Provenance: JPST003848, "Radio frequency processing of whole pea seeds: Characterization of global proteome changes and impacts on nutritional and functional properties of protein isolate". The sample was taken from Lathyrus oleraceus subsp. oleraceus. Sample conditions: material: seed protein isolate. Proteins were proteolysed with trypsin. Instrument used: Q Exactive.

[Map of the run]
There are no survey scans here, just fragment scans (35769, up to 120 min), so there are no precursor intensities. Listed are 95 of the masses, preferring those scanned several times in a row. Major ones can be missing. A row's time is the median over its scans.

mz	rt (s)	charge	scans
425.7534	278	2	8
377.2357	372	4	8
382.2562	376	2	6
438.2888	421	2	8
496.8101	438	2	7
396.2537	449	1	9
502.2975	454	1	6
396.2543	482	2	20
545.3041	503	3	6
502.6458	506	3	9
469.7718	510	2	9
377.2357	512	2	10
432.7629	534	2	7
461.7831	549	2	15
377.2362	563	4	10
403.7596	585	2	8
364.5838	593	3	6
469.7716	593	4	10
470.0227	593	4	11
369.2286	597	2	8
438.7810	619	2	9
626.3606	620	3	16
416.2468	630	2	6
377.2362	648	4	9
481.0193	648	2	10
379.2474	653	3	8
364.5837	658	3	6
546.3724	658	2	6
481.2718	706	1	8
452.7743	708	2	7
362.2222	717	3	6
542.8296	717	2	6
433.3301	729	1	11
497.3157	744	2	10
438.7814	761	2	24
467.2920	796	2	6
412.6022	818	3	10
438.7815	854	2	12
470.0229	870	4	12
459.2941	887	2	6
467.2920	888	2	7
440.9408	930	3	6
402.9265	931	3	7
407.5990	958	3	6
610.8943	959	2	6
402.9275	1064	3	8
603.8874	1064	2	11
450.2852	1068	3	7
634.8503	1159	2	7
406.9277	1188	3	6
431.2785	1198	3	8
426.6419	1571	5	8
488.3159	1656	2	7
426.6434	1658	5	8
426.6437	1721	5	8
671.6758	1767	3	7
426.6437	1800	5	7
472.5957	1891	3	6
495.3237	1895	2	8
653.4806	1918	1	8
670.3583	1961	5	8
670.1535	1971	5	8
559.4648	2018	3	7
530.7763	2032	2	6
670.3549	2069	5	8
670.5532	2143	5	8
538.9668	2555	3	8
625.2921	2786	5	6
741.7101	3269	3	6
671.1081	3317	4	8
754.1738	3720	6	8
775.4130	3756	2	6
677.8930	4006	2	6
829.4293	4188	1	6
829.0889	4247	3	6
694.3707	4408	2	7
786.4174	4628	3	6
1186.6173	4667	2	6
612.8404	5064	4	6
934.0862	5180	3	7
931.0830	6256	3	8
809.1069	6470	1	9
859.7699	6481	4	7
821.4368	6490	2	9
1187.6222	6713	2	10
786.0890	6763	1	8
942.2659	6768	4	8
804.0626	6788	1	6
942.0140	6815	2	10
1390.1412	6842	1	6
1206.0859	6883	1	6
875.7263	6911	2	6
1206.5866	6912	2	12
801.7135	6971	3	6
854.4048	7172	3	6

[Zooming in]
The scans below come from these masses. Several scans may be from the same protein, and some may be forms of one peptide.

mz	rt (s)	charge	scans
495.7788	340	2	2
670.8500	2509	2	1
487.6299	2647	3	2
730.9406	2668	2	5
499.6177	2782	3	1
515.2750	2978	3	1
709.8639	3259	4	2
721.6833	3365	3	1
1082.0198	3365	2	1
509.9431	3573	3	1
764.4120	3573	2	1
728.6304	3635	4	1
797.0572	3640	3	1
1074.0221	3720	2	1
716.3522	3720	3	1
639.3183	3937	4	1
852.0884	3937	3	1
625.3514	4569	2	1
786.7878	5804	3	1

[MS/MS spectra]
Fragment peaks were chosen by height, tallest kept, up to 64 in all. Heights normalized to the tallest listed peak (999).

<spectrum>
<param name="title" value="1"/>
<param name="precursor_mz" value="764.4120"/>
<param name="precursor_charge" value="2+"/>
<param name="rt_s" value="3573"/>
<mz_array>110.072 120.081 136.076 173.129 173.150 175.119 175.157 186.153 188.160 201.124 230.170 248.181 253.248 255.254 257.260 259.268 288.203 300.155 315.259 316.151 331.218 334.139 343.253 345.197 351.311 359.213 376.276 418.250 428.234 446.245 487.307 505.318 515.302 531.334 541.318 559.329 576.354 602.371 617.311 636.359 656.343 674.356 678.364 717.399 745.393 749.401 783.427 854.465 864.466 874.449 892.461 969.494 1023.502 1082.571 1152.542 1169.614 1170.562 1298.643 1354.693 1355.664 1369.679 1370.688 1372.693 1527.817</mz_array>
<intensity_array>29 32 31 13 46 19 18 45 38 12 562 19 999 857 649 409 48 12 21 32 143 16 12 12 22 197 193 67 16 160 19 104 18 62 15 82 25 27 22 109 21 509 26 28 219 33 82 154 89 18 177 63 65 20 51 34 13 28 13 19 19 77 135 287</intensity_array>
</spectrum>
Peaks accounted for: 376.276 (y1), 505.318 (y2), 636.359 (y3), 783.427 (y4), 854.465 (y5), 969.494 (y6), 1082.571 (y7), 1169.614 (y8), 359.213 (b1), 446.245 (b2), 559.329 (b3), 674.356 (b4), 745.393 (b5), 892.461 (b6), 1023.502 (b7), 1152.542 (b8), 487.307 (y2-H2O), 428.234 (b2-H2O), 541.318 (b3-H2O), 656.343 (b4-H2O), 874.449 (b6-H2O), 331.218 (a1), 418.250 (a2), 531.334 (a3), 717.399 (a5), 864.466 (a6), 1527.817 (parent), 300.155 (LDA internal), 316.151 (SLD internal), 334.139 (DAF internal), 120.081 (F immonium), 230.170 (whole tag)
Candidate: [TMT6plex]-ESLDAFMEK[TMT6plex] 99%
Source protein: argininosuccinate synthase (KIW84_054050, A0A9D4WWL8)

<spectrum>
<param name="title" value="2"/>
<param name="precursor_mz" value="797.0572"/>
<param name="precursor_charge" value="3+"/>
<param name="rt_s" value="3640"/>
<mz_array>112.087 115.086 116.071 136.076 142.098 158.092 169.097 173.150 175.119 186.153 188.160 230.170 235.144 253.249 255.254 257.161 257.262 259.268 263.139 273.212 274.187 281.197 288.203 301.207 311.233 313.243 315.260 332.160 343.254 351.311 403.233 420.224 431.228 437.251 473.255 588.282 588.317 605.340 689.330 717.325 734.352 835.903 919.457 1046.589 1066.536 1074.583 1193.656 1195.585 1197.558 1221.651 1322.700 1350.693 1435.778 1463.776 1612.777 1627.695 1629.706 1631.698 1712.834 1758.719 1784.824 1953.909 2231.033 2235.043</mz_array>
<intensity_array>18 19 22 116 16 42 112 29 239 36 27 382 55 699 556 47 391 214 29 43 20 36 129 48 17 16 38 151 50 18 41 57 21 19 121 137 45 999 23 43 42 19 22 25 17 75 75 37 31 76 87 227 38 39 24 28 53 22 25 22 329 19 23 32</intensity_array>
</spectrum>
Peaks accounted for: 175.119 (y1), 274.187 (y2), 437.251 (y3), 605.340 (y5), 301.207 (b1), 473.255 (b3), 588.282 (b4), 717.325 (b5), 1074.583 (b6), 1221.651 (b7), 1350.693 (b8), 1463.776 (b9), 1612.777 (b10), 1784.824 (b12), 158.092 (y1-NH3), 257.161 (y2-NH3), 420.224 (y3-NH3), 588.317 (y5-NH3), 273.212 (a1), 689.330 (a5), 1046.589 (a6), 1193.656 (a7), 1322.700 (a8), 1435.778 (a9), 169.097 (PA internal), 235.144 (YV-CO internal), 263.139 (YV internal), 332.160 (PAY internal), 431.228 (PAYV internal), 112.087 (R-NH3 immonium), 136.076 (Y immonium), 230.170 (whole tag)
Candidate: [+229.1629]-AGDDEK[+229.1629]FEIC[+45.9877]GDPAYVR 90%
Source protein: NADP-dependent oxidoreductase domain-containing protein (KIW84_035721, A0A9D5B148)

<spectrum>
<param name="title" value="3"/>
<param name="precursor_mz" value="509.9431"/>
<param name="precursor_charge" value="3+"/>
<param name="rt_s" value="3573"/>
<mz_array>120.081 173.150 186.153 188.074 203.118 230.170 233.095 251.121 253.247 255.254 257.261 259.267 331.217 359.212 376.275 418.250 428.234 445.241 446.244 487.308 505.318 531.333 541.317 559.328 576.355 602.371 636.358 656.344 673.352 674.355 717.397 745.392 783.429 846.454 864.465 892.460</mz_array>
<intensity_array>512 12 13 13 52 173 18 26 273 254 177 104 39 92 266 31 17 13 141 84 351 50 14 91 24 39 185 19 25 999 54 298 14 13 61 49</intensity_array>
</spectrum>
The same neutral mass as scan 1, in a different charge state and at about the same time. Shared peaks include scan 1's b3, b4, b5, b6, y1, y2, y3 and y4.
Peaks accounted for: 376.275 (y1), 505.318 (y2), 636.358 (y3), 783.429 (y4), 359.212 (b1), 446.244 (b2), 559.328 (b3), 674.355 (b4), 745.392 (b5), 892.460 (b6), 487.308 (y2-H2O), 428.234 (b2-H2O), 541.317 (b3-H2O), 656.344 (b4-H2O), 331.217 (a1), 418.250 (a2), 531.333 (a3), 717.397 (a5), 864.465 (a6), 120.081 (F immonium), 230.170 (whole tag)
Candidate: [TMT6plex]-ESLDAFMEK[TMT6plex] 99%
Source protein: argininosuccinate synthase (KIW84_054050, A0A9D4WWL8)

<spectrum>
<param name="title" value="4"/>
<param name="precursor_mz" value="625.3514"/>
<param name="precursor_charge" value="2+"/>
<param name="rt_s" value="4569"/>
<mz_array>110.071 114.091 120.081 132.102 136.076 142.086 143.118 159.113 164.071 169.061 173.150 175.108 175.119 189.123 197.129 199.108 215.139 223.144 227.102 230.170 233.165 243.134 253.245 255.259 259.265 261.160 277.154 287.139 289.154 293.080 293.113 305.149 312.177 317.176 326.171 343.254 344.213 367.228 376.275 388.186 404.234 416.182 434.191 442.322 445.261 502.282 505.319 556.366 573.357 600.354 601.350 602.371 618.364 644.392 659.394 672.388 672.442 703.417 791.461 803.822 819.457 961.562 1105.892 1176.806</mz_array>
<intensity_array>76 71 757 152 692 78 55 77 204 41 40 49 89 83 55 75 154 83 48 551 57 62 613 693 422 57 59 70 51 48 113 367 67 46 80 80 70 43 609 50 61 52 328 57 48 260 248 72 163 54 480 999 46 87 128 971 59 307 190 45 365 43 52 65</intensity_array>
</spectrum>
Peaks accounted for: 132.102 (y1), 189.123 (y2), 344.213 (b1), 445.261 (b2), 502.282 (b3), 601.350 (b4), 672.388 (b5), 819.457 (b6), 114.091 (y1-H2O), 573.357 (a4), 644.392 (a5), 791.461 (a6), 120.081 (F immonium), 230.170 (whole tag)
Candidate: [TMT6plex]-NTGVAFIEGL 90%
Source protein: Pectinesterase (KIW84_034799, A0A9D4Y4D2)

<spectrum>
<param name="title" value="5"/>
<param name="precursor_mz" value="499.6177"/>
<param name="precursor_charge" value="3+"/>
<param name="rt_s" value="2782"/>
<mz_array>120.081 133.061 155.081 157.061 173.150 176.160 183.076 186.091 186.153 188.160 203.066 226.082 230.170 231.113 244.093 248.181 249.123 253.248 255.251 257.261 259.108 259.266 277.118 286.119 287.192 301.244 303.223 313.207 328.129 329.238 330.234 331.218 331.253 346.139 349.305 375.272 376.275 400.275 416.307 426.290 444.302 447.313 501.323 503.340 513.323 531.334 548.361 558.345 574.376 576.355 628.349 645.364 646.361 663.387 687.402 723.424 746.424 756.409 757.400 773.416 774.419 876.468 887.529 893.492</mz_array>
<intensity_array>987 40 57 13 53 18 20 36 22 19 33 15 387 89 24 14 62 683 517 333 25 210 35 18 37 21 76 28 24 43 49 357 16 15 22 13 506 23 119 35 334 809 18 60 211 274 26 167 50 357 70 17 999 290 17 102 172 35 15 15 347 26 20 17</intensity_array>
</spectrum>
Peaks accounted for: 376.275 (y1), 447.313 (y2), 576.355 (y3), 723.424 (y4), 331.218 (b1), 444.302 (b2), 531.334 (b3), 646.361 (b4), 774.419 (b5), 558.345 (y3-H2O), 426.290 (b2-H2O), 513.323 (b3-H2O), 628.349 (b4-H2O), 756.409 (b5-H2O), 757.400 (b5-NH3), 303.223 (a1), 416.307 (a2), 503.340 (a3), 746.424 (a5), 203.066 (SD internal), 244.093 (DQ internal), 249.123 (FE-CO internal), 259.108 (FE-H2O internal), 277.118 (FE internal), 120.081 (F immonium), 230.170 (whole tag)
Candidate: [TMT6plex]-TLSDQFEAK[TMT6plex] 99%
Source protein: Ribosomal protein L19 (KIW84_030949, A0A9D4XQP2)

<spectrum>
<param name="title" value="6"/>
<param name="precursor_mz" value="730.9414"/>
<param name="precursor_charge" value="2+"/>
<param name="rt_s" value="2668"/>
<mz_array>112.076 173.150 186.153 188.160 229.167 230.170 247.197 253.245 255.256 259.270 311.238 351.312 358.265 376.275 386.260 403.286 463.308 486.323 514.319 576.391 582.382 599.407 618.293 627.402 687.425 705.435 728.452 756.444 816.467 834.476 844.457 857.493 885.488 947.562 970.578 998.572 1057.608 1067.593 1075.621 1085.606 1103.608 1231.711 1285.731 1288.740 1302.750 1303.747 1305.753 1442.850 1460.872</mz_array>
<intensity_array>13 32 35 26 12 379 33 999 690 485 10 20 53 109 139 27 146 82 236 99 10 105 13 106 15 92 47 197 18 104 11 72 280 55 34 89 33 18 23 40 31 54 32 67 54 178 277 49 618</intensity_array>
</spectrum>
Peaks accounted for: 376.275 (y1), 463.308 (y2), 576.391 (y3), 705.435 (y4), 834.476 (y5), 947.562 (y6), 1075.621 (y7), 756.444 (b4), 885.488 (b5), 998.572 (b6), 1085.606 (b7), 358.265 (y1-H2O), 687.425 (y4-H2O), 816.467 (y5-H2O), 1057.608 (y7-H2O), 1067.593 (b7-H2O), 230.170 (whole tag)
Candidate: [TMT6plex]-RQLEELSK[TMT6plex] 90%
Source protein: Vicilin, 14 kDa component (P02856)

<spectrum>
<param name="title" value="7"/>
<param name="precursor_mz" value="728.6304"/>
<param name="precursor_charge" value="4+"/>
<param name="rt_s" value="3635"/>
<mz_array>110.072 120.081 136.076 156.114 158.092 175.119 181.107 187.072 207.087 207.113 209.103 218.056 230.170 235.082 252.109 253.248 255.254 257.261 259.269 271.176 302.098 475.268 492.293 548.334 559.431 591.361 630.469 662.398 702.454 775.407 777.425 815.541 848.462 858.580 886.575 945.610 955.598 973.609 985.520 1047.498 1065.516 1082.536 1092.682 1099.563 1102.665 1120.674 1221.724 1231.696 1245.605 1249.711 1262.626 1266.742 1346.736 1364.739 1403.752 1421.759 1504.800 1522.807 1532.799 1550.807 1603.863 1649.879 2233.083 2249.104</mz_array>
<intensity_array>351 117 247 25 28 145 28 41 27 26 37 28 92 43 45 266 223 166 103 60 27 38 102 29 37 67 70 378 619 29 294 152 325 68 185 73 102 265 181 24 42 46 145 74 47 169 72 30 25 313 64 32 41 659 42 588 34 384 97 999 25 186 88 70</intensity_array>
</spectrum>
Peaks accounted for: 175.119 (y1), 492.293 (y4), 591.361 (y5), 662.398 (y6), 777.425 (y7), 848.462 (y8), 985.520 (y9), 1099.563 (y10), 1262.626 (y11), 702.454 (b2), 815.541 (b3), 886.575 (b4), 973.609 (b5), 1120.674 (b6), 1249.711 (b7), 1364.739 (b8), 1421.759 (b9), 1550.807 (b10), 1649.879 (b11), 158.092 (y1-NH3), 271.176 (y2-NH3), 475.268 (y4-NH3), 1082.536 (y10-NH3), 1245.605 (y11-NH3), 955.598 (b5-H2O), 1102.665 (b6-H2O), 1231.696 (b7-H2O), 1346.736 (b8-H2O), 1403.752 (b9-H2O), 1532.799 (b10-H2O), 2233.083 (b16-NH3), 559.431 (a1), 858.580 (a4), 945.610 (a5), 1092.682 (a6), 1221.724 (a7), 1522.807 (a10), 181.107 (HA-CO internal), 187.072 (GE internal), 209.103 (HA internal), 252.109 (NH internal), 302.098 (EDG internal), 110.072 (H immonium), 120.081 (F immonium), 136.076 (Y immonium), 230.170 (whole tag)
Candidate: [TMT6plex]-K[TMT6plex]DIASFEDGEVYNHADAVGFIR 99%
Source protein: argininosuccinate synthase (KIW84_054050, A0A9D4WWL8)

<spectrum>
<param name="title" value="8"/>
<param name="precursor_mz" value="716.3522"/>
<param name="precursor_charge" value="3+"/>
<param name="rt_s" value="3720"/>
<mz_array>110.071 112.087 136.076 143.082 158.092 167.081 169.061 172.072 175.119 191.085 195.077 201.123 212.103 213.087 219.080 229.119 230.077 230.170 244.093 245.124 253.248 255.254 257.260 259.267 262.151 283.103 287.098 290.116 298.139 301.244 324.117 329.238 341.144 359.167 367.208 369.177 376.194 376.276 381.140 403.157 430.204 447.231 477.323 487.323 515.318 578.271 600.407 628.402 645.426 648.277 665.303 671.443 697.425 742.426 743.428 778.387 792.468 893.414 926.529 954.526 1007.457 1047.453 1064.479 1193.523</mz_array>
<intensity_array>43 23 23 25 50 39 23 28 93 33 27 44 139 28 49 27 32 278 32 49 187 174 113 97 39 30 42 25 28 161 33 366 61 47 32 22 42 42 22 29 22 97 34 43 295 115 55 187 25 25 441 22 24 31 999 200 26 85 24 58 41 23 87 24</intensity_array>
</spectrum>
Peaks accounted for: 175.119 (y1), 262.151 (y2), 376.194 (y3), 447.231 (y4), 578.271 (y5), 665.303 (y6), 778.387 (y7), 893.414 (y8), 1007.457 (y9), 1064.479 (y10), 1193.523 (y11), 329.238 (b1), 515.318 (b2), 628.402 (b3), 743.428 (b4), 954.526 (b6), 158.092 (y1-NH3), 245.124 (y2-NH3), 359.167 (y3-NH3), 430.204 (y4-NH3), 648.277 (y6-NH3), 1047.453 (y10-NH3), 301.244 (a1), 487.323 (a2), 600.407 (a3), 926.529 (a6), 172.072 (GN internal), 191.085 (SM-CO internal), 201.123 (IS internal), 212.103 (PN internal), 213.087 (DP internal), 219.080 (SM internal), 229.119 (LD internal), 230.077 (ND internal), 244.093 (NE internal), 287.098 (GND internal), 290.116 (SMA internal), 341.144 (PNE internal), 112.087 (R-NH3 immonium), 230.170 (whole tag)
Candidate: [TMT6plex]-VWLDPNEGNDISMANSR 99%
Source protein: Ribosomal protein L19 (KIW84_030949, A0A9D4XQP2)

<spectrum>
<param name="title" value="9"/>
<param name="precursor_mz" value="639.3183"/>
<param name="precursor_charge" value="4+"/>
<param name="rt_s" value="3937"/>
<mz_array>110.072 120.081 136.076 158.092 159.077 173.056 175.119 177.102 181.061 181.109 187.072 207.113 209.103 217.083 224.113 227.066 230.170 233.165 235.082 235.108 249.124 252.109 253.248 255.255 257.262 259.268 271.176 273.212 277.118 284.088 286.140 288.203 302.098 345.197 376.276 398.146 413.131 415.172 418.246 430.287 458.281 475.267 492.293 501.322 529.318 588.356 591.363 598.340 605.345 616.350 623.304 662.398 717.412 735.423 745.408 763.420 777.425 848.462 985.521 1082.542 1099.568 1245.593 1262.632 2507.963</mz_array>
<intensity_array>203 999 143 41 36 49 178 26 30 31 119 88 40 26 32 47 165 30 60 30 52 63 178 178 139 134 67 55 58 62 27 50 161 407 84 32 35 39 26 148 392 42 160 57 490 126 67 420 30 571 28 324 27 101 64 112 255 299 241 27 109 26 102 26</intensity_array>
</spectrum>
Compared with scan 7, this peptide measures about 357.25 Da lighter. Shared peaks include that scan's y4, y5, y6, y7, y8, y9, y10 and y11. Moved by the same mass: that scan's b2 to 345.197 (b1 here), b3 to 458.281 (b2 here), b4 to 529.318 (b3 here), b5 to 616.350 (b4 here), b6 to 763.420 (b5 here).
Peaks accounted for: 175.119 (y1), 288.203 (y2), 492.293 (y4), 591.363 (y5), 662.398 (y6), 777.425 (y7), 848.462 (y8), 985.521 (y9), 1099.568 (y10), 1262.632 (y11), 345.197 (b1), 458.281 (b2), 529.318 (b3), 616.350 (b4), 763.420 (b5), 158.092 (y1-NH3), 271.176 (y2-NH3), 418.246 (y3-NH3), 475.267 (y4-NH3), 1082.542 (y10-NH3), 1245.593 (y11-NH3), 623.304 (y11-NH3^2+), 598.340 (b4-H2O), 745.408 (b5-H2O), 430.287 (a2), 501.322 (a3), 588.356 (a4), 735.423 (a5), 159.077 (AS internal), 173.056 (DG internal), 181.109 (HA-CO internal), 187.072 (GE internal), 207.113 (SF-CO internal), 209.103 (HA internal), 224.113 (NH-CO internal), 235.108 (SF internal), 249.124 (FE-CO internal), 252.109 (NH internal), 277.118 (FE internal), 284.088 (EDG-H2O internal), 286.140 (GEV internal), 302.098 (EDG internal), 415.172 (YNH internal), 110.072 (H immonium), 120.081 (F immonium), 136.076 (Y immonium), 230.170 (whole tag)
Candidate: [TMT6plex]-DIASFEDGEVYNHADAVGFIR 99%
Source protein: argininosuccinate synthase (KIW84_054050, A0A9D4WWL8)

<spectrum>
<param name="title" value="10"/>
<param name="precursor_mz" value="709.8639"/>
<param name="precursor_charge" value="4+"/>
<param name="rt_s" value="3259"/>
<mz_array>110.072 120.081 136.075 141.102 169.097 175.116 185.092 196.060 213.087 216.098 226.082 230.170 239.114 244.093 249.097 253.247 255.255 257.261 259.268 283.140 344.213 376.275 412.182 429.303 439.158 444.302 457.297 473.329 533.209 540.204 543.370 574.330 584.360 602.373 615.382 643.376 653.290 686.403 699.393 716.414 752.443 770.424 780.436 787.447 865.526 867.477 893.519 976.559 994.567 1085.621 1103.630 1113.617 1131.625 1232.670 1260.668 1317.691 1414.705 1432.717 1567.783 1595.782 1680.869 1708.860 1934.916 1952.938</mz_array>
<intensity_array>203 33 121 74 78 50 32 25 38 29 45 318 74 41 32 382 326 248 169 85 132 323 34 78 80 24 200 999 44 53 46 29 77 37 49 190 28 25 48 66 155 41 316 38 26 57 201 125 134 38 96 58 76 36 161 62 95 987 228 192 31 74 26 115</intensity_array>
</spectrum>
Peaks accounted for: 376.275 (y1), 473.329 (y2), 602.373 (y3), 716.414 (y4), 787.447 (y5), 344.213 (b1), 457.297 (b2), 643.376 (b3), 780.436 (b4), 893.519 (b5), 994.567 (b6), 1131.625 (b7), 1260.668 (b8), 1317.691 (b9), 1432.717 (b10), 1595.782 (b11), 1708.860 (b12), 1952.938 (b14), 584.360 (y3-H2O), 699.393 (y4-NH3), 770.424 (y5-NH3), 867.477 (y6-NH3), 976.559 (b6-H2O), 1113.617 (b7-H2O), 1414.705 (b10-H2O), 1934.916 (b14-H2O), 429.303 (a2), 615.382 (a3), 752.443 (a4), 865.526 (a5), 1103.630 (a7), 1232.670 (a8), 1567.783 (a11), 1680.869 (a12), 141.102 (PA-CO internal), 169.097 (PA internal), 185.092 (DP-CO internal), 213.087 (DP internal), 216.098 (NE-CO internal), 226.082 (NE-H2O internal), 239.114 (TH internal), 244.093 (NE internal), 283.140 (PAN internal), 412.182 (PANE internal), 439.158 (HEGD internal), 110.072 (H immonium), 136.075 (Y immonium), 230.170 (whole tag)
Candidate: [TMT6plex]-NIWHLTHEGDYLEDPANEPK[TMT6plex] 99%
Source protein: argininosuccinate synthase (KIW84_054050, A0A9D4WWL8)

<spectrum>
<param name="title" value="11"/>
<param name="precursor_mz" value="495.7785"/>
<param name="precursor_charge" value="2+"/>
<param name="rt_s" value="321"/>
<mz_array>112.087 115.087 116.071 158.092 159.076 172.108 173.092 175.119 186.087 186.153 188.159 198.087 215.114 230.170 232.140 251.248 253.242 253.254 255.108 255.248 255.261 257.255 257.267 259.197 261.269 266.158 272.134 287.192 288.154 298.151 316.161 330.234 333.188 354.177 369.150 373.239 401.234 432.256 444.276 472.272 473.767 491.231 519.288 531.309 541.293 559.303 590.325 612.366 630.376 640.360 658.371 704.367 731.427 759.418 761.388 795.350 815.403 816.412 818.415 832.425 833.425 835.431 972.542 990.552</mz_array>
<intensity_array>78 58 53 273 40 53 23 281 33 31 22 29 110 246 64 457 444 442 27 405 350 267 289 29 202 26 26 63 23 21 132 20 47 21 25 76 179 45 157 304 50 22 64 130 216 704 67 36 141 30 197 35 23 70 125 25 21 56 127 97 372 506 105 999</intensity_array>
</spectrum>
Peaks accounted for: 175.119 (y1), 232.140 (y2), 333.188 (y3), 432.256 (y4), 519.288 (y5), 590.325 (y6), 704.367 (y7), 287.192 (b1), 401.234 (b2), 472.272 (b3), 559.303 (b4), 658.371 (b5), 759.418 (b6), 158.092 (y1-NH3), 215.114 (y2-NH3), 316.161 (y3-NH3), 541.293 (b4-H2O), 640.360 (b5-H2O), 259.197 (a1), 373.239 (a2), 444.276 (a3), 531.309 (a4), 630.376 (a5), 731.427 (a6), 990.552 (parent), 288.154 (SVT internal), 112.087 (R-NH3 immonium), 230.170 (whole tag)
Candidate: [TMT6plex]-GNASVTGR 99%
Source protein: argininosuccinate synthase (KIW84_054050, A0A9D4WWL8)

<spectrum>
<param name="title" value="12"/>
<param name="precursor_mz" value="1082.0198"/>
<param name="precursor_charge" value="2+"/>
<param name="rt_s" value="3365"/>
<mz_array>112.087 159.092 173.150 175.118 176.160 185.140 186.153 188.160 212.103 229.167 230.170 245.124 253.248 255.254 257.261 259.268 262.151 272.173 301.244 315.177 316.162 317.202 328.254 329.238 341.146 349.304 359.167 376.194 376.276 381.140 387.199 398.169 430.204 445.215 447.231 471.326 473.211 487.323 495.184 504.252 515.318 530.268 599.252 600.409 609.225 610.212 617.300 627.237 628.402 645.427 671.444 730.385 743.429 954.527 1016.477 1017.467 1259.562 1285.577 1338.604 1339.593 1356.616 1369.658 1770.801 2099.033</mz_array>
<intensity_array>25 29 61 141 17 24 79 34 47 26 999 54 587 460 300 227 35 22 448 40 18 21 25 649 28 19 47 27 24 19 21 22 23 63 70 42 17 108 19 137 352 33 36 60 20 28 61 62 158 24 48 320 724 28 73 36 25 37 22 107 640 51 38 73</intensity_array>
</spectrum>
Compared with scan 8, the neutral mass is about 15.99 Da heavier. Shared peaks include scan 8's b2, b3, b4, b6, y1, y2, y3 and y4.
Peaks accounted for: 175.118 (y1), 262.151 (y2), 376.194 (y3), 447.231 (y4), 329.238 (b1), 515.318 (b2), 628.402 (b3), 743.429 (b4), 954.527 (b6), 1369.658 (b10), 245.124 (y2-NH3), 359.167 (y3-NH3), 430.204 (y4-NH3), 530.268 (y5-CH4SO), 617.300 (y6-CH4SO), 730.385 (y7-CH4SO), 1016.477 (y10-CH4SO), 1259.562 (y12-CH4SO), 1356.616 (y13-CH4SO), 1770.801 (y16-CH4SO), 301.244 (a1), 487.323 (a2), 600.409 (a3), 341.146 (PNE internal), 398.169 (PNEG internal), 627.237 (PNEGND internal), 112.087 (R-NH3 immonium), 159.092 (W immonium), 230.170 (whole tag)
Candidate: [TMT6plex]-VWLDPNEGNDISM[Oxidation]ANSR 99%
Source protein: Ribosomal protein L19 (KIW84_030949, A0A9D4XQP2)

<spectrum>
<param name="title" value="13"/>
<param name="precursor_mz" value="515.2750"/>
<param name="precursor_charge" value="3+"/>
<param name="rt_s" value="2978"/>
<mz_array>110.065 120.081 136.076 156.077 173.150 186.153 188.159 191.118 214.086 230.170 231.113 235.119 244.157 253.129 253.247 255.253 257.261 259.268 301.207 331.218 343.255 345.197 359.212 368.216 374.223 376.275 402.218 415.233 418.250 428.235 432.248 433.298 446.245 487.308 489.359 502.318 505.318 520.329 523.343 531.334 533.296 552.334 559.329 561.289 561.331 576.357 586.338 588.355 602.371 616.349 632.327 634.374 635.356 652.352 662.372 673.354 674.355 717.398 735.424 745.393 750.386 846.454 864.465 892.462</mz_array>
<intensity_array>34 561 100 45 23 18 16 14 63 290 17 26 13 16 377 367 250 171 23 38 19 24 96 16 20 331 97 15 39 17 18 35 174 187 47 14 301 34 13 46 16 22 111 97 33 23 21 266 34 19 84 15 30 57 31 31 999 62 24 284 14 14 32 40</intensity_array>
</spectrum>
Against scan 1, the neutral mass is about 15.99 Da heavier. The peaks in common include that scan's b1, b2, b3, b4, b5, b6, y1 and y2. Shifted by that mass: that scan's y3 to 652.352.
Peaks accounted for: 376.275 (y1), 505.318 (y2), 652.352 (y3), 359.212 (b1), 446.245 (b2), 559.329 (b3), 674.355 (b4), 745.393 (b5), 892.462 (b6), 487.308 (y2-H2O), 244.157 (y2-H2O^2+), 588.355 (y3-CH4SO), 735.424 (y4-CH4SO), 428.235 (b2-H2O), 331.218 (a1), 418.250 (a2), 531.334 (a3), 717.398 (a5), 864.465 (a6), 120.081 (F immonium), 230.170 (whole tag)
Candidate: [TMT6plex]-ESLDAFM[Oxidation]EK[TMT6plex] 99%
Source protein: argininosuccinate synthase (KIW84_054050, A0A9D4WWL8)
Probable co-eluting peptide: [TMT6plex]-AMEALYDSGK[TMT6plex] (3+, m/z 514.95): 432.248 (b2), 433.298 (y2), 520.329 (y3), 561.289 (b3), 632.327 (b4), 635.356 (y4)

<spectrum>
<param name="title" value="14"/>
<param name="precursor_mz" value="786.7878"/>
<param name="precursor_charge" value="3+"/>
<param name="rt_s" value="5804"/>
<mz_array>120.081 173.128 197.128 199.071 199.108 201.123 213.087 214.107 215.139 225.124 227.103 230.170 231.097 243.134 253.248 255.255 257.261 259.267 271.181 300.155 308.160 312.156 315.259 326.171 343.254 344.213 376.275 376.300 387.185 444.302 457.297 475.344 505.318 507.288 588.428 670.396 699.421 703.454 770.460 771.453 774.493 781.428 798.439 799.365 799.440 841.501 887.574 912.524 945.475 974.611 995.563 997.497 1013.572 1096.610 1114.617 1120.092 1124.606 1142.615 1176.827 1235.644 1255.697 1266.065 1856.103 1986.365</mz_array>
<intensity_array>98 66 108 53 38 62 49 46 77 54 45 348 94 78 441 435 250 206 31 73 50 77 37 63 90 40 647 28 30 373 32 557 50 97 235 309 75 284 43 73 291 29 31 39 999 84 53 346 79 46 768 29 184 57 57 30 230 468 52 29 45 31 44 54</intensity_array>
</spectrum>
Peaks accounted for: 376.275 (y1), 475.344 (y2), 588.428 (y3), 703.454 (y4), 774.493 (y5), 887.574 (y6), 974.611 (y7), 343.254 (b1), 444.302 (b2), 670.396 (b4), 799.440 (b5), 912.524 (b6), 1013.572 (b7), 1142.615 (b8), 1255.697 (b9), 771.453 (y12-H2O^2+), 781.428 (b5-H2O), 995.563 (b7-H2O), 1124.606 (b8-H2O), 315.259 (a1), 1114.617 (a8), 173.128 (SL-CO internal), 197.128 (LT-H2O internal), 199.108 (TP internal), 201.123 (SL internal), 213.087 (TE-H2O internal), 215.139 (LT internal), 225.124 (EL-H2O internal), 227.103 (PE internal), 231.097 (TE internal), 243.134 (EL internal), 300.155 (LAD internal), 387.185 (SLAD internal), 230.170 (whole tag)
Candidate: [TMT6plex]-LTPEELTEIESLADIVK[TMT6plex] 99%
Source protein: a variant or close relative of NADP-dependent oxidoreductase domain-containing protein (KIW84_035721, A0A9D5B148)

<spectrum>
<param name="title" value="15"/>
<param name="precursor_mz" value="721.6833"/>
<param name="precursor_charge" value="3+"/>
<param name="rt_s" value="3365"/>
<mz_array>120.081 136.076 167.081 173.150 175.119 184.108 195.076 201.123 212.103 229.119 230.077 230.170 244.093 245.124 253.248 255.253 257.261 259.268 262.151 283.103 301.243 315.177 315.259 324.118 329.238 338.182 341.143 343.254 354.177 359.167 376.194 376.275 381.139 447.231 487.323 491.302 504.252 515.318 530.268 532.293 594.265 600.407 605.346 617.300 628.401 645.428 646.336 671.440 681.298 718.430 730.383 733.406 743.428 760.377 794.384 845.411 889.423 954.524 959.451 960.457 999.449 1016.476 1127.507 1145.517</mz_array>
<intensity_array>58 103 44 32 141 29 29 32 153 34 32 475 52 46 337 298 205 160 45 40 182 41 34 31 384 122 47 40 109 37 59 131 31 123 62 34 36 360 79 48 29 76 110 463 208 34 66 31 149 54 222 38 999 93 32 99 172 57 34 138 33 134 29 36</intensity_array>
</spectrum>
The same neutral mass as scan 12, in a different charge state and at about the same time. The peaks in common include that scan's b2, b3, b4, b6, y1, y2, y3 and y4.
Peaks accounted for: 175.119 (y1), 262.151 (y2), 376.194 (y3), 447.231 (y4), 594.265 (y5), 681.298 (y6), 794.384 (y7), 329.238 (b1), 515.318 (b2), 628.401 (b3), 743.428 (b4), 954.524 (b6), 245.124 (y2-NH3), 359.167 (y3-NH3), 530.268 (y5-CH4SO), 617.300 (y6-CH4SO), 730.383 (y7-CH4SO), 845.411 (y8-CH4SO), 959.451 (y9-CH4SO), 1016.476 (y10-CH4SO), 1145.517 (y11-CH4SO), 301.243 (a1), 487.323 (a2), 600.407 (a3), 341.143 (PNE internal), 230.170 (whole tag)
Candidate: [TMT6plex]-VWLDPNEGNDISM[Oxidation]ANSR 99%
Source protein: Ribosomal protein L19 (KIW84_030949, A0A9D4XQP2)

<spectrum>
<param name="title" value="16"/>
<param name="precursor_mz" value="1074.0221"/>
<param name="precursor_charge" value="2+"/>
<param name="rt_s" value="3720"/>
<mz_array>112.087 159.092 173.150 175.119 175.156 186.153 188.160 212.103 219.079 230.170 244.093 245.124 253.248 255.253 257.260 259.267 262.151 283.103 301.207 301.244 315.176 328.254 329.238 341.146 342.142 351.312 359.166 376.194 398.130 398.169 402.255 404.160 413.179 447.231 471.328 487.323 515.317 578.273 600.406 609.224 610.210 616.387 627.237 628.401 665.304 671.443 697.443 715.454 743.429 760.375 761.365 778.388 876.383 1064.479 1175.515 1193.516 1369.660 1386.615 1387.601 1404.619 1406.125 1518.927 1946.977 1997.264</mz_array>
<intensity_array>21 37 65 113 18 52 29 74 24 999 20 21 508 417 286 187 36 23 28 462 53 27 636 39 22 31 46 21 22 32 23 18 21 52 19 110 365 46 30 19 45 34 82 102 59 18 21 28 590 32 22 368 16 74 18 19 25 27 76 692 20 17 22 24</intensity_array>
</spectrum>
Same neutral mass as scan 8, in a different charge state and at about the same time. The peaks in common include scan 8's y2, y3, y4, y5, y6, y7, y10 and y11.
Peaks accounted for: 175.119 (y1), 262.151 (y2), 376.194 (y3), 447.231 (y4), 578.273 (y5), 665.304 (y6), 778.388 (y7), 1064.479 (y10), 1193.516 (y11), 1404.619 (y13), 329.238 (b1), 515.317 (b2), 628.401 (b3), 743.429 (b4), 1369.660 (b10), 245.124 (y2-NH3), 359.166 (y3-NH3), 760.375 (y7-H2O), 761.365 (y7-NH3), 876.383 (y8-NH3), 1175.515 (y11-H2O), 1386.615 (y13-H2O), 1387.601 (y13-NH3), 301.244 (a1), 487.323 (a2), 600.406 (a3), 212.103 (PN internal), 219.079 (SM internal), 244.093 (NE internal), 341.146 (PNE internal), 398.169 (PNEG internal), 404.160 (SMAN internal), 627.237 (PNEGND internal), 112.087 (R-NH3 immonium), 159.092 (W immonium), 230.170 (whole tag)
Candidate: [TMT6plex]-VWLDPNEGNDISMANSR 99%
Source protein: Ribosomal protein L19 (KIW84_030949, A0A9D4XQP2)

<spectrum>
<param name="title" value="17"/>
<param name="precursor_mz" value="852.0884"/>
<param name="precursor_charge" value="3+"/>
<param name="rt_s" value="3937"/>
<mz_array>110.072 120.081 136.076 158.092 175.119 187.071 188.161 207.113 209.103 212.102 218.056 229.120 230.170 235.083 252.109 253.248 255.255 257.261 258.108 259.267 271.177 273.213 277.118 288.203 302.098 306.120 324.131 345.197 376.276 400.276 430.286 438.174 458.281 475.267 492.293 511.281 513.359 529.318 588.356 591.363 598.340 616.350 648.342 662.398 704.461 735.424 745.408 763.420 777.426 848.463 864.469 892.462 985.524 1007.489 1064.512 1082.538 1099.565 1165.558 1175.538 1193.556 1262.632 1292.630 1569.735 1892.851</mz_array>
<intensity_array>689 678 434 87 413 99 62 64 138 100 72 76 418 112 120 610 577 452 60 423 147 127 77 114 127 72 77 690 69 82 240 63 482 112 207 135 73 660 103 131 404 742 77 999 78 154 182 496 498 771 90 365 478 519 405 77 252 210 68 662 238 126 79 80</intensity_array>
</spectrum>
The same neutral mass as scan 9, in a different charge state and at about the same time. Shared peaks include that scan's y4, y5, y6, y7, y8, y9, y10 and y11.
Peaks accounted for: 175.119 (y1), 288.203 (y2), 492.293 (y4), 591.363 (y5), 662.398 (y6), 777.426 (y7), 848.463 (y8), 985.524 (y9), 1099.565 (y10), 1262.632 (y11), 345.197 (b1), 458.281 (b2), 529.318 (b3), 616.350 (b4), 763.420 (b5), 892.462 (b6), 1007.489 (b7), 1064.512 (b8), 1193.556 (b9), 1292.630 (b10), 1569.735 (b12), 1892.851 (b15), 158.092 (y1-NH3), 271.177 (y2-NH3), 475.267 (y4-NH3), 1082.538 (y10-NH3), 598.340 (b4-H2O), 745.408 (b5-H2O), 1175.538 (b9-H2O), 430.286 (a2), 588.356 (a4), 735.424 (a5), 864.469 (a6), 1165.558 (a9), 187.071 (GE internal), 209.103 (HA internal), 229.120 (EV internal), 252.109 (NH internal), 258.108 (ADA internal), 277.118 (FE internal), 302.098 (EDG internal), 324.131 (HAD internal), 438.174 (NHAD internal), 110.072 (H immonium), 120.081 (F immonium), 136.076 (Y immonium), 230.170 (whole tag)
Candidate: [TMT6plex]-DIASFEDGEVYNHADAVGFIR 99%
Source protein: argininosuccinate synthase (KIW84_054050, A0A9D4WWL8)

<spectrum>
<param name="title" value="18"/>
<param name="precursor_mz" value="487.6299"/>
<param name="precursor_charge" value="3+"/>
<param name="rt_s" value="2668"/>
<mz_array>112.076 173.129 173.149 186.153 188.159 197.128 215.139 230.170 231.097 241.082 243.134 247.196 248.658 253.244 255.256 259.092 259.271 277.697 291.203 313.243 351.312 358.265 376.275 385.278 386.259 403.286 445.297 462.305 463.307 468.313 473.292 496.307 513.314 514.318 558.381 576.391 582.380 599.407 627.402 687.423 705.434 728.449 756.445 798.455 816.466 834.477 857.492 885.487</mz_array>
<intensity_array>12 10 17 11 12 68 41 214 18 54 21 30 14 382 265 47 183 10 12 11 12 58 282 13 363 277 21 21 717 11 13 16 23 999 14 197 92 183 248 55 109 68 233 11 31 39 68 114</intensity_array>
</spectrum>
Same neutral mass as scan 6, in a different charge state and at about the same time. Recurring here: that scan's y1, y2, y3, y4 and y5.
Peaks accounted for: 376.275 (y1), 463.307 (y2), 576.391 (y3), 705.434 (y4), 834.477 (y5), 358.265 (y1-H2O), 445.297 (y2-H2O), 558.381 (y3-H2O), 687.423 (y4-H2O), 816.466 (y5-H2O), 230.170 (whole tag)
Candidate: [TMT6plex]-RQLEELSK[TMT6plex] 90%
Source protein: Vicilin, 14 kDa component (P02856)

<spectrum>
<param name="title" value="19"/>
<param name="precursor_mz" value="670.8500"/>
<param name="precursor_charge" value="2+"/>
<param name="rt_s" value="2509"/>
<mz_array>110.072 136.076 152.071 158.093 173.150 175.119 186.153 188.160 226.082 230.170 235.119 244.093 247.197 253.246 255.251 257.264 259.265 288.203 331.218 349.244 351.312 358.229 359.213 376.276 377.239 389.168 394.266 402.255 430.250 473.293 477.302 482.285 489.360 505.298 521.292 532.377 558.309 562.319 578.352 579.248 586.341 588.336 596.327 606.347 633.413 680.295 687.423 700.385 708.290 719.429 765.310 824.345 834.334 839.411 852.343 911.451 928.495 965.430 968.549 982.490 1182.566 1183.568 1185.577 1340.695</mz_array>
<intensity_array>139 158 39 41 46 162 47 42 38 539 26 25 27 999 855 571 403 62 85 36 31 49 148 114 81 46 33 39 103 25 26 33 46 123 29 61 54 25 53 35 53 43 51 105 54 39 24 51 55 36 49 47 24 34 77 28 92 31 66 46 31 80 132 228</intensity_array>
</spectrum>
Peaks accounted for: 376.276 (y1), 489.360 (y2), 633.413 (y4), 911.451 (y6), 982.490 (y7), 359.213 (b1), 430.250 (b2), 579.248 (b3), 708.290 (b4), 765.310 (b5), 852.343 (b6), 965.430 (b7), 834.334 (b6-H2O), 331.218 (a1), 402.255 (a2), 680.295 (a4), 824.345 (a6), 1340.695 (parent), 230.170 (whole tag)
Candidate: [+229.1629]-EAC[+45.9877]EGSLK[+229.1629] 90%
Source protein: NADP-dependent oxidoreductase domain-containing protein (KIW84_035721, A0A9D5B148)
Probable co-eluting peptide: [TMT6plex]-GALDGGLDIPHSDK[TMT6plex]R (3+, m/z 670.38): 175.119 (y1), 358.229 (b2), 532.377 (y2), 586.341 (b4), 700.385 (b6), 928.495 (b8), 968.549 (y6)

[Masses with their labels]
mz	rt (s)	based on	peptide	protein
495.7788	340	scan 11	[TMT6plex]-GNASVTGR	argininosuccinate synthase (A0A9D4WWL8)
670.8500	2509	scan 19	[+229.1629]-EAC[+45.9877]EGSLK[+229.1629]	NADP-dependent oxidoreductase domain-containing protein (A0A9D5B148)
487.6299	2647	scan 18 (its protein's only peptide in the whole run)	[TMT6plex]-RQLEELSK[TMT6plex]	Vicilin, 14 kDa component (P02856) (rests on one peptide)
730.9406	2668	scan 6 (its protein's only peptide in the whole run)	[TMT6plex]-RQLEELSK[TMT6plex]	Vicilin, 14 kDa component (P02856) (rests on one peptide)
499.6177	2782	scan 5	[TMT6plex]-TLSDQFEAK[TMT6plex]	Ribosomal protein L19 (A0A9D4XQP2)
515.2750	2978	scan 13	[TMT6plex]-ESLDAFM[Oxidation]EK[TMT6plex]	argininosuccinate synthase (A0A9D4WWL8)
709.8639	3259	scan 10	[TMT6plex]-NIWHLTHEGDYLEDPANEPK[TMT6plex]	argininosuccinate synthase (A0A9D4WWL8)
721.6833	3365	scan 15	[TMT6plex]-VWLDPNEGNDISM[Oxidation]ANSR	Ribosomal protein L19 (A0A9D4XQP2)
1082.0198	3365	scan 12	[TMT6plex]-VWLDPNEGNDISM[Oxidation]ANSR	Ribosomal protein L19 (A0A9D4XQP2)
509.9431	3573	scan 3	[TMT6plex]-ESLDAFMEK[TMT6plex]	argininosuccinate synthase (A0A9D4WWL8)
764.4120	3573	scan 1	[TMT6plex]-ESLDAFMEK[TMT6plex]	argininosuccinate synthase (A0A9D4WWL8)
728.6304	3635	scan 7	[TMT6plex]-K[TMT6plex]DIASFEDGEVYNHADAVGFIR	argininosuccinate synthase (A0A9D4WWL8)
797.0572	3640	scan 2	[+229.1629]-AGDDEK[+229.1629]FEIC[+45.9877]GDPAYVR	NADP-dependent oxidoreductase domain-containing protein (A0A9D5B148)
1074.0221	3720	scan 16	[TMT6plex]-VWLDPNEGNDISMANSR	Ribosomal protein L19 (A0A9D4XQP2)
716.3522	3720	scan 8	[TMT6plex]-VWLDPNEGNDISMANSR	Ribosomal protein L19 (A0A9D4XQP2)
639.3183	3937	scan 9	[TMT6plex]-DIASFEDGEVYNHADAVGFIR	argininosuccinate synthase (A0A9D4WWL8)
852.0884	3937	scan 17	[TMT6plex]-DIASFEDGEVYNHADAVGFIR	argininosuccinate synthase (A0A9D4WWL8)
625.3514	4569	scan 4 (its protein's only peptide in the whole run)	[TMT6plex]-NTGVAFIEGL	Pectinesterase (A0A9D4Y4D2) (rests on one peptide)
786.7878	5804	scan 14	[TMT6plex]-LTPEELTEIESLADIVK[TMT6plex]	a variant or close relative of NADP-dependent oxidoreductase domain-containing protein (A0A9D5B148)

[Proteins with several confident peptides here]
- Scans 1, 3, 7, 9, 10, 11, 13 and 17: 5 peptides of argininosuccinate synthase (KIW84_054050, A0A9D4WWL8). These scans cover residues 260-279, 403-411, 427-434 and 443-464 of its 480 residues.
- Scans 2, 14 and 19: 3 peptides of NADP-dependent oxidoreductase domain-containing protein (KIW84_035721, A0A9D5B148) or of its close relatives.
- Scans 5, 8, 12, 15 and 16: 2 peptides of Ribosomal protein L19 (KIW84_030949, A0A9D4XQP2). These scans cover residues 25-41 and 157-165 of its 222 residues.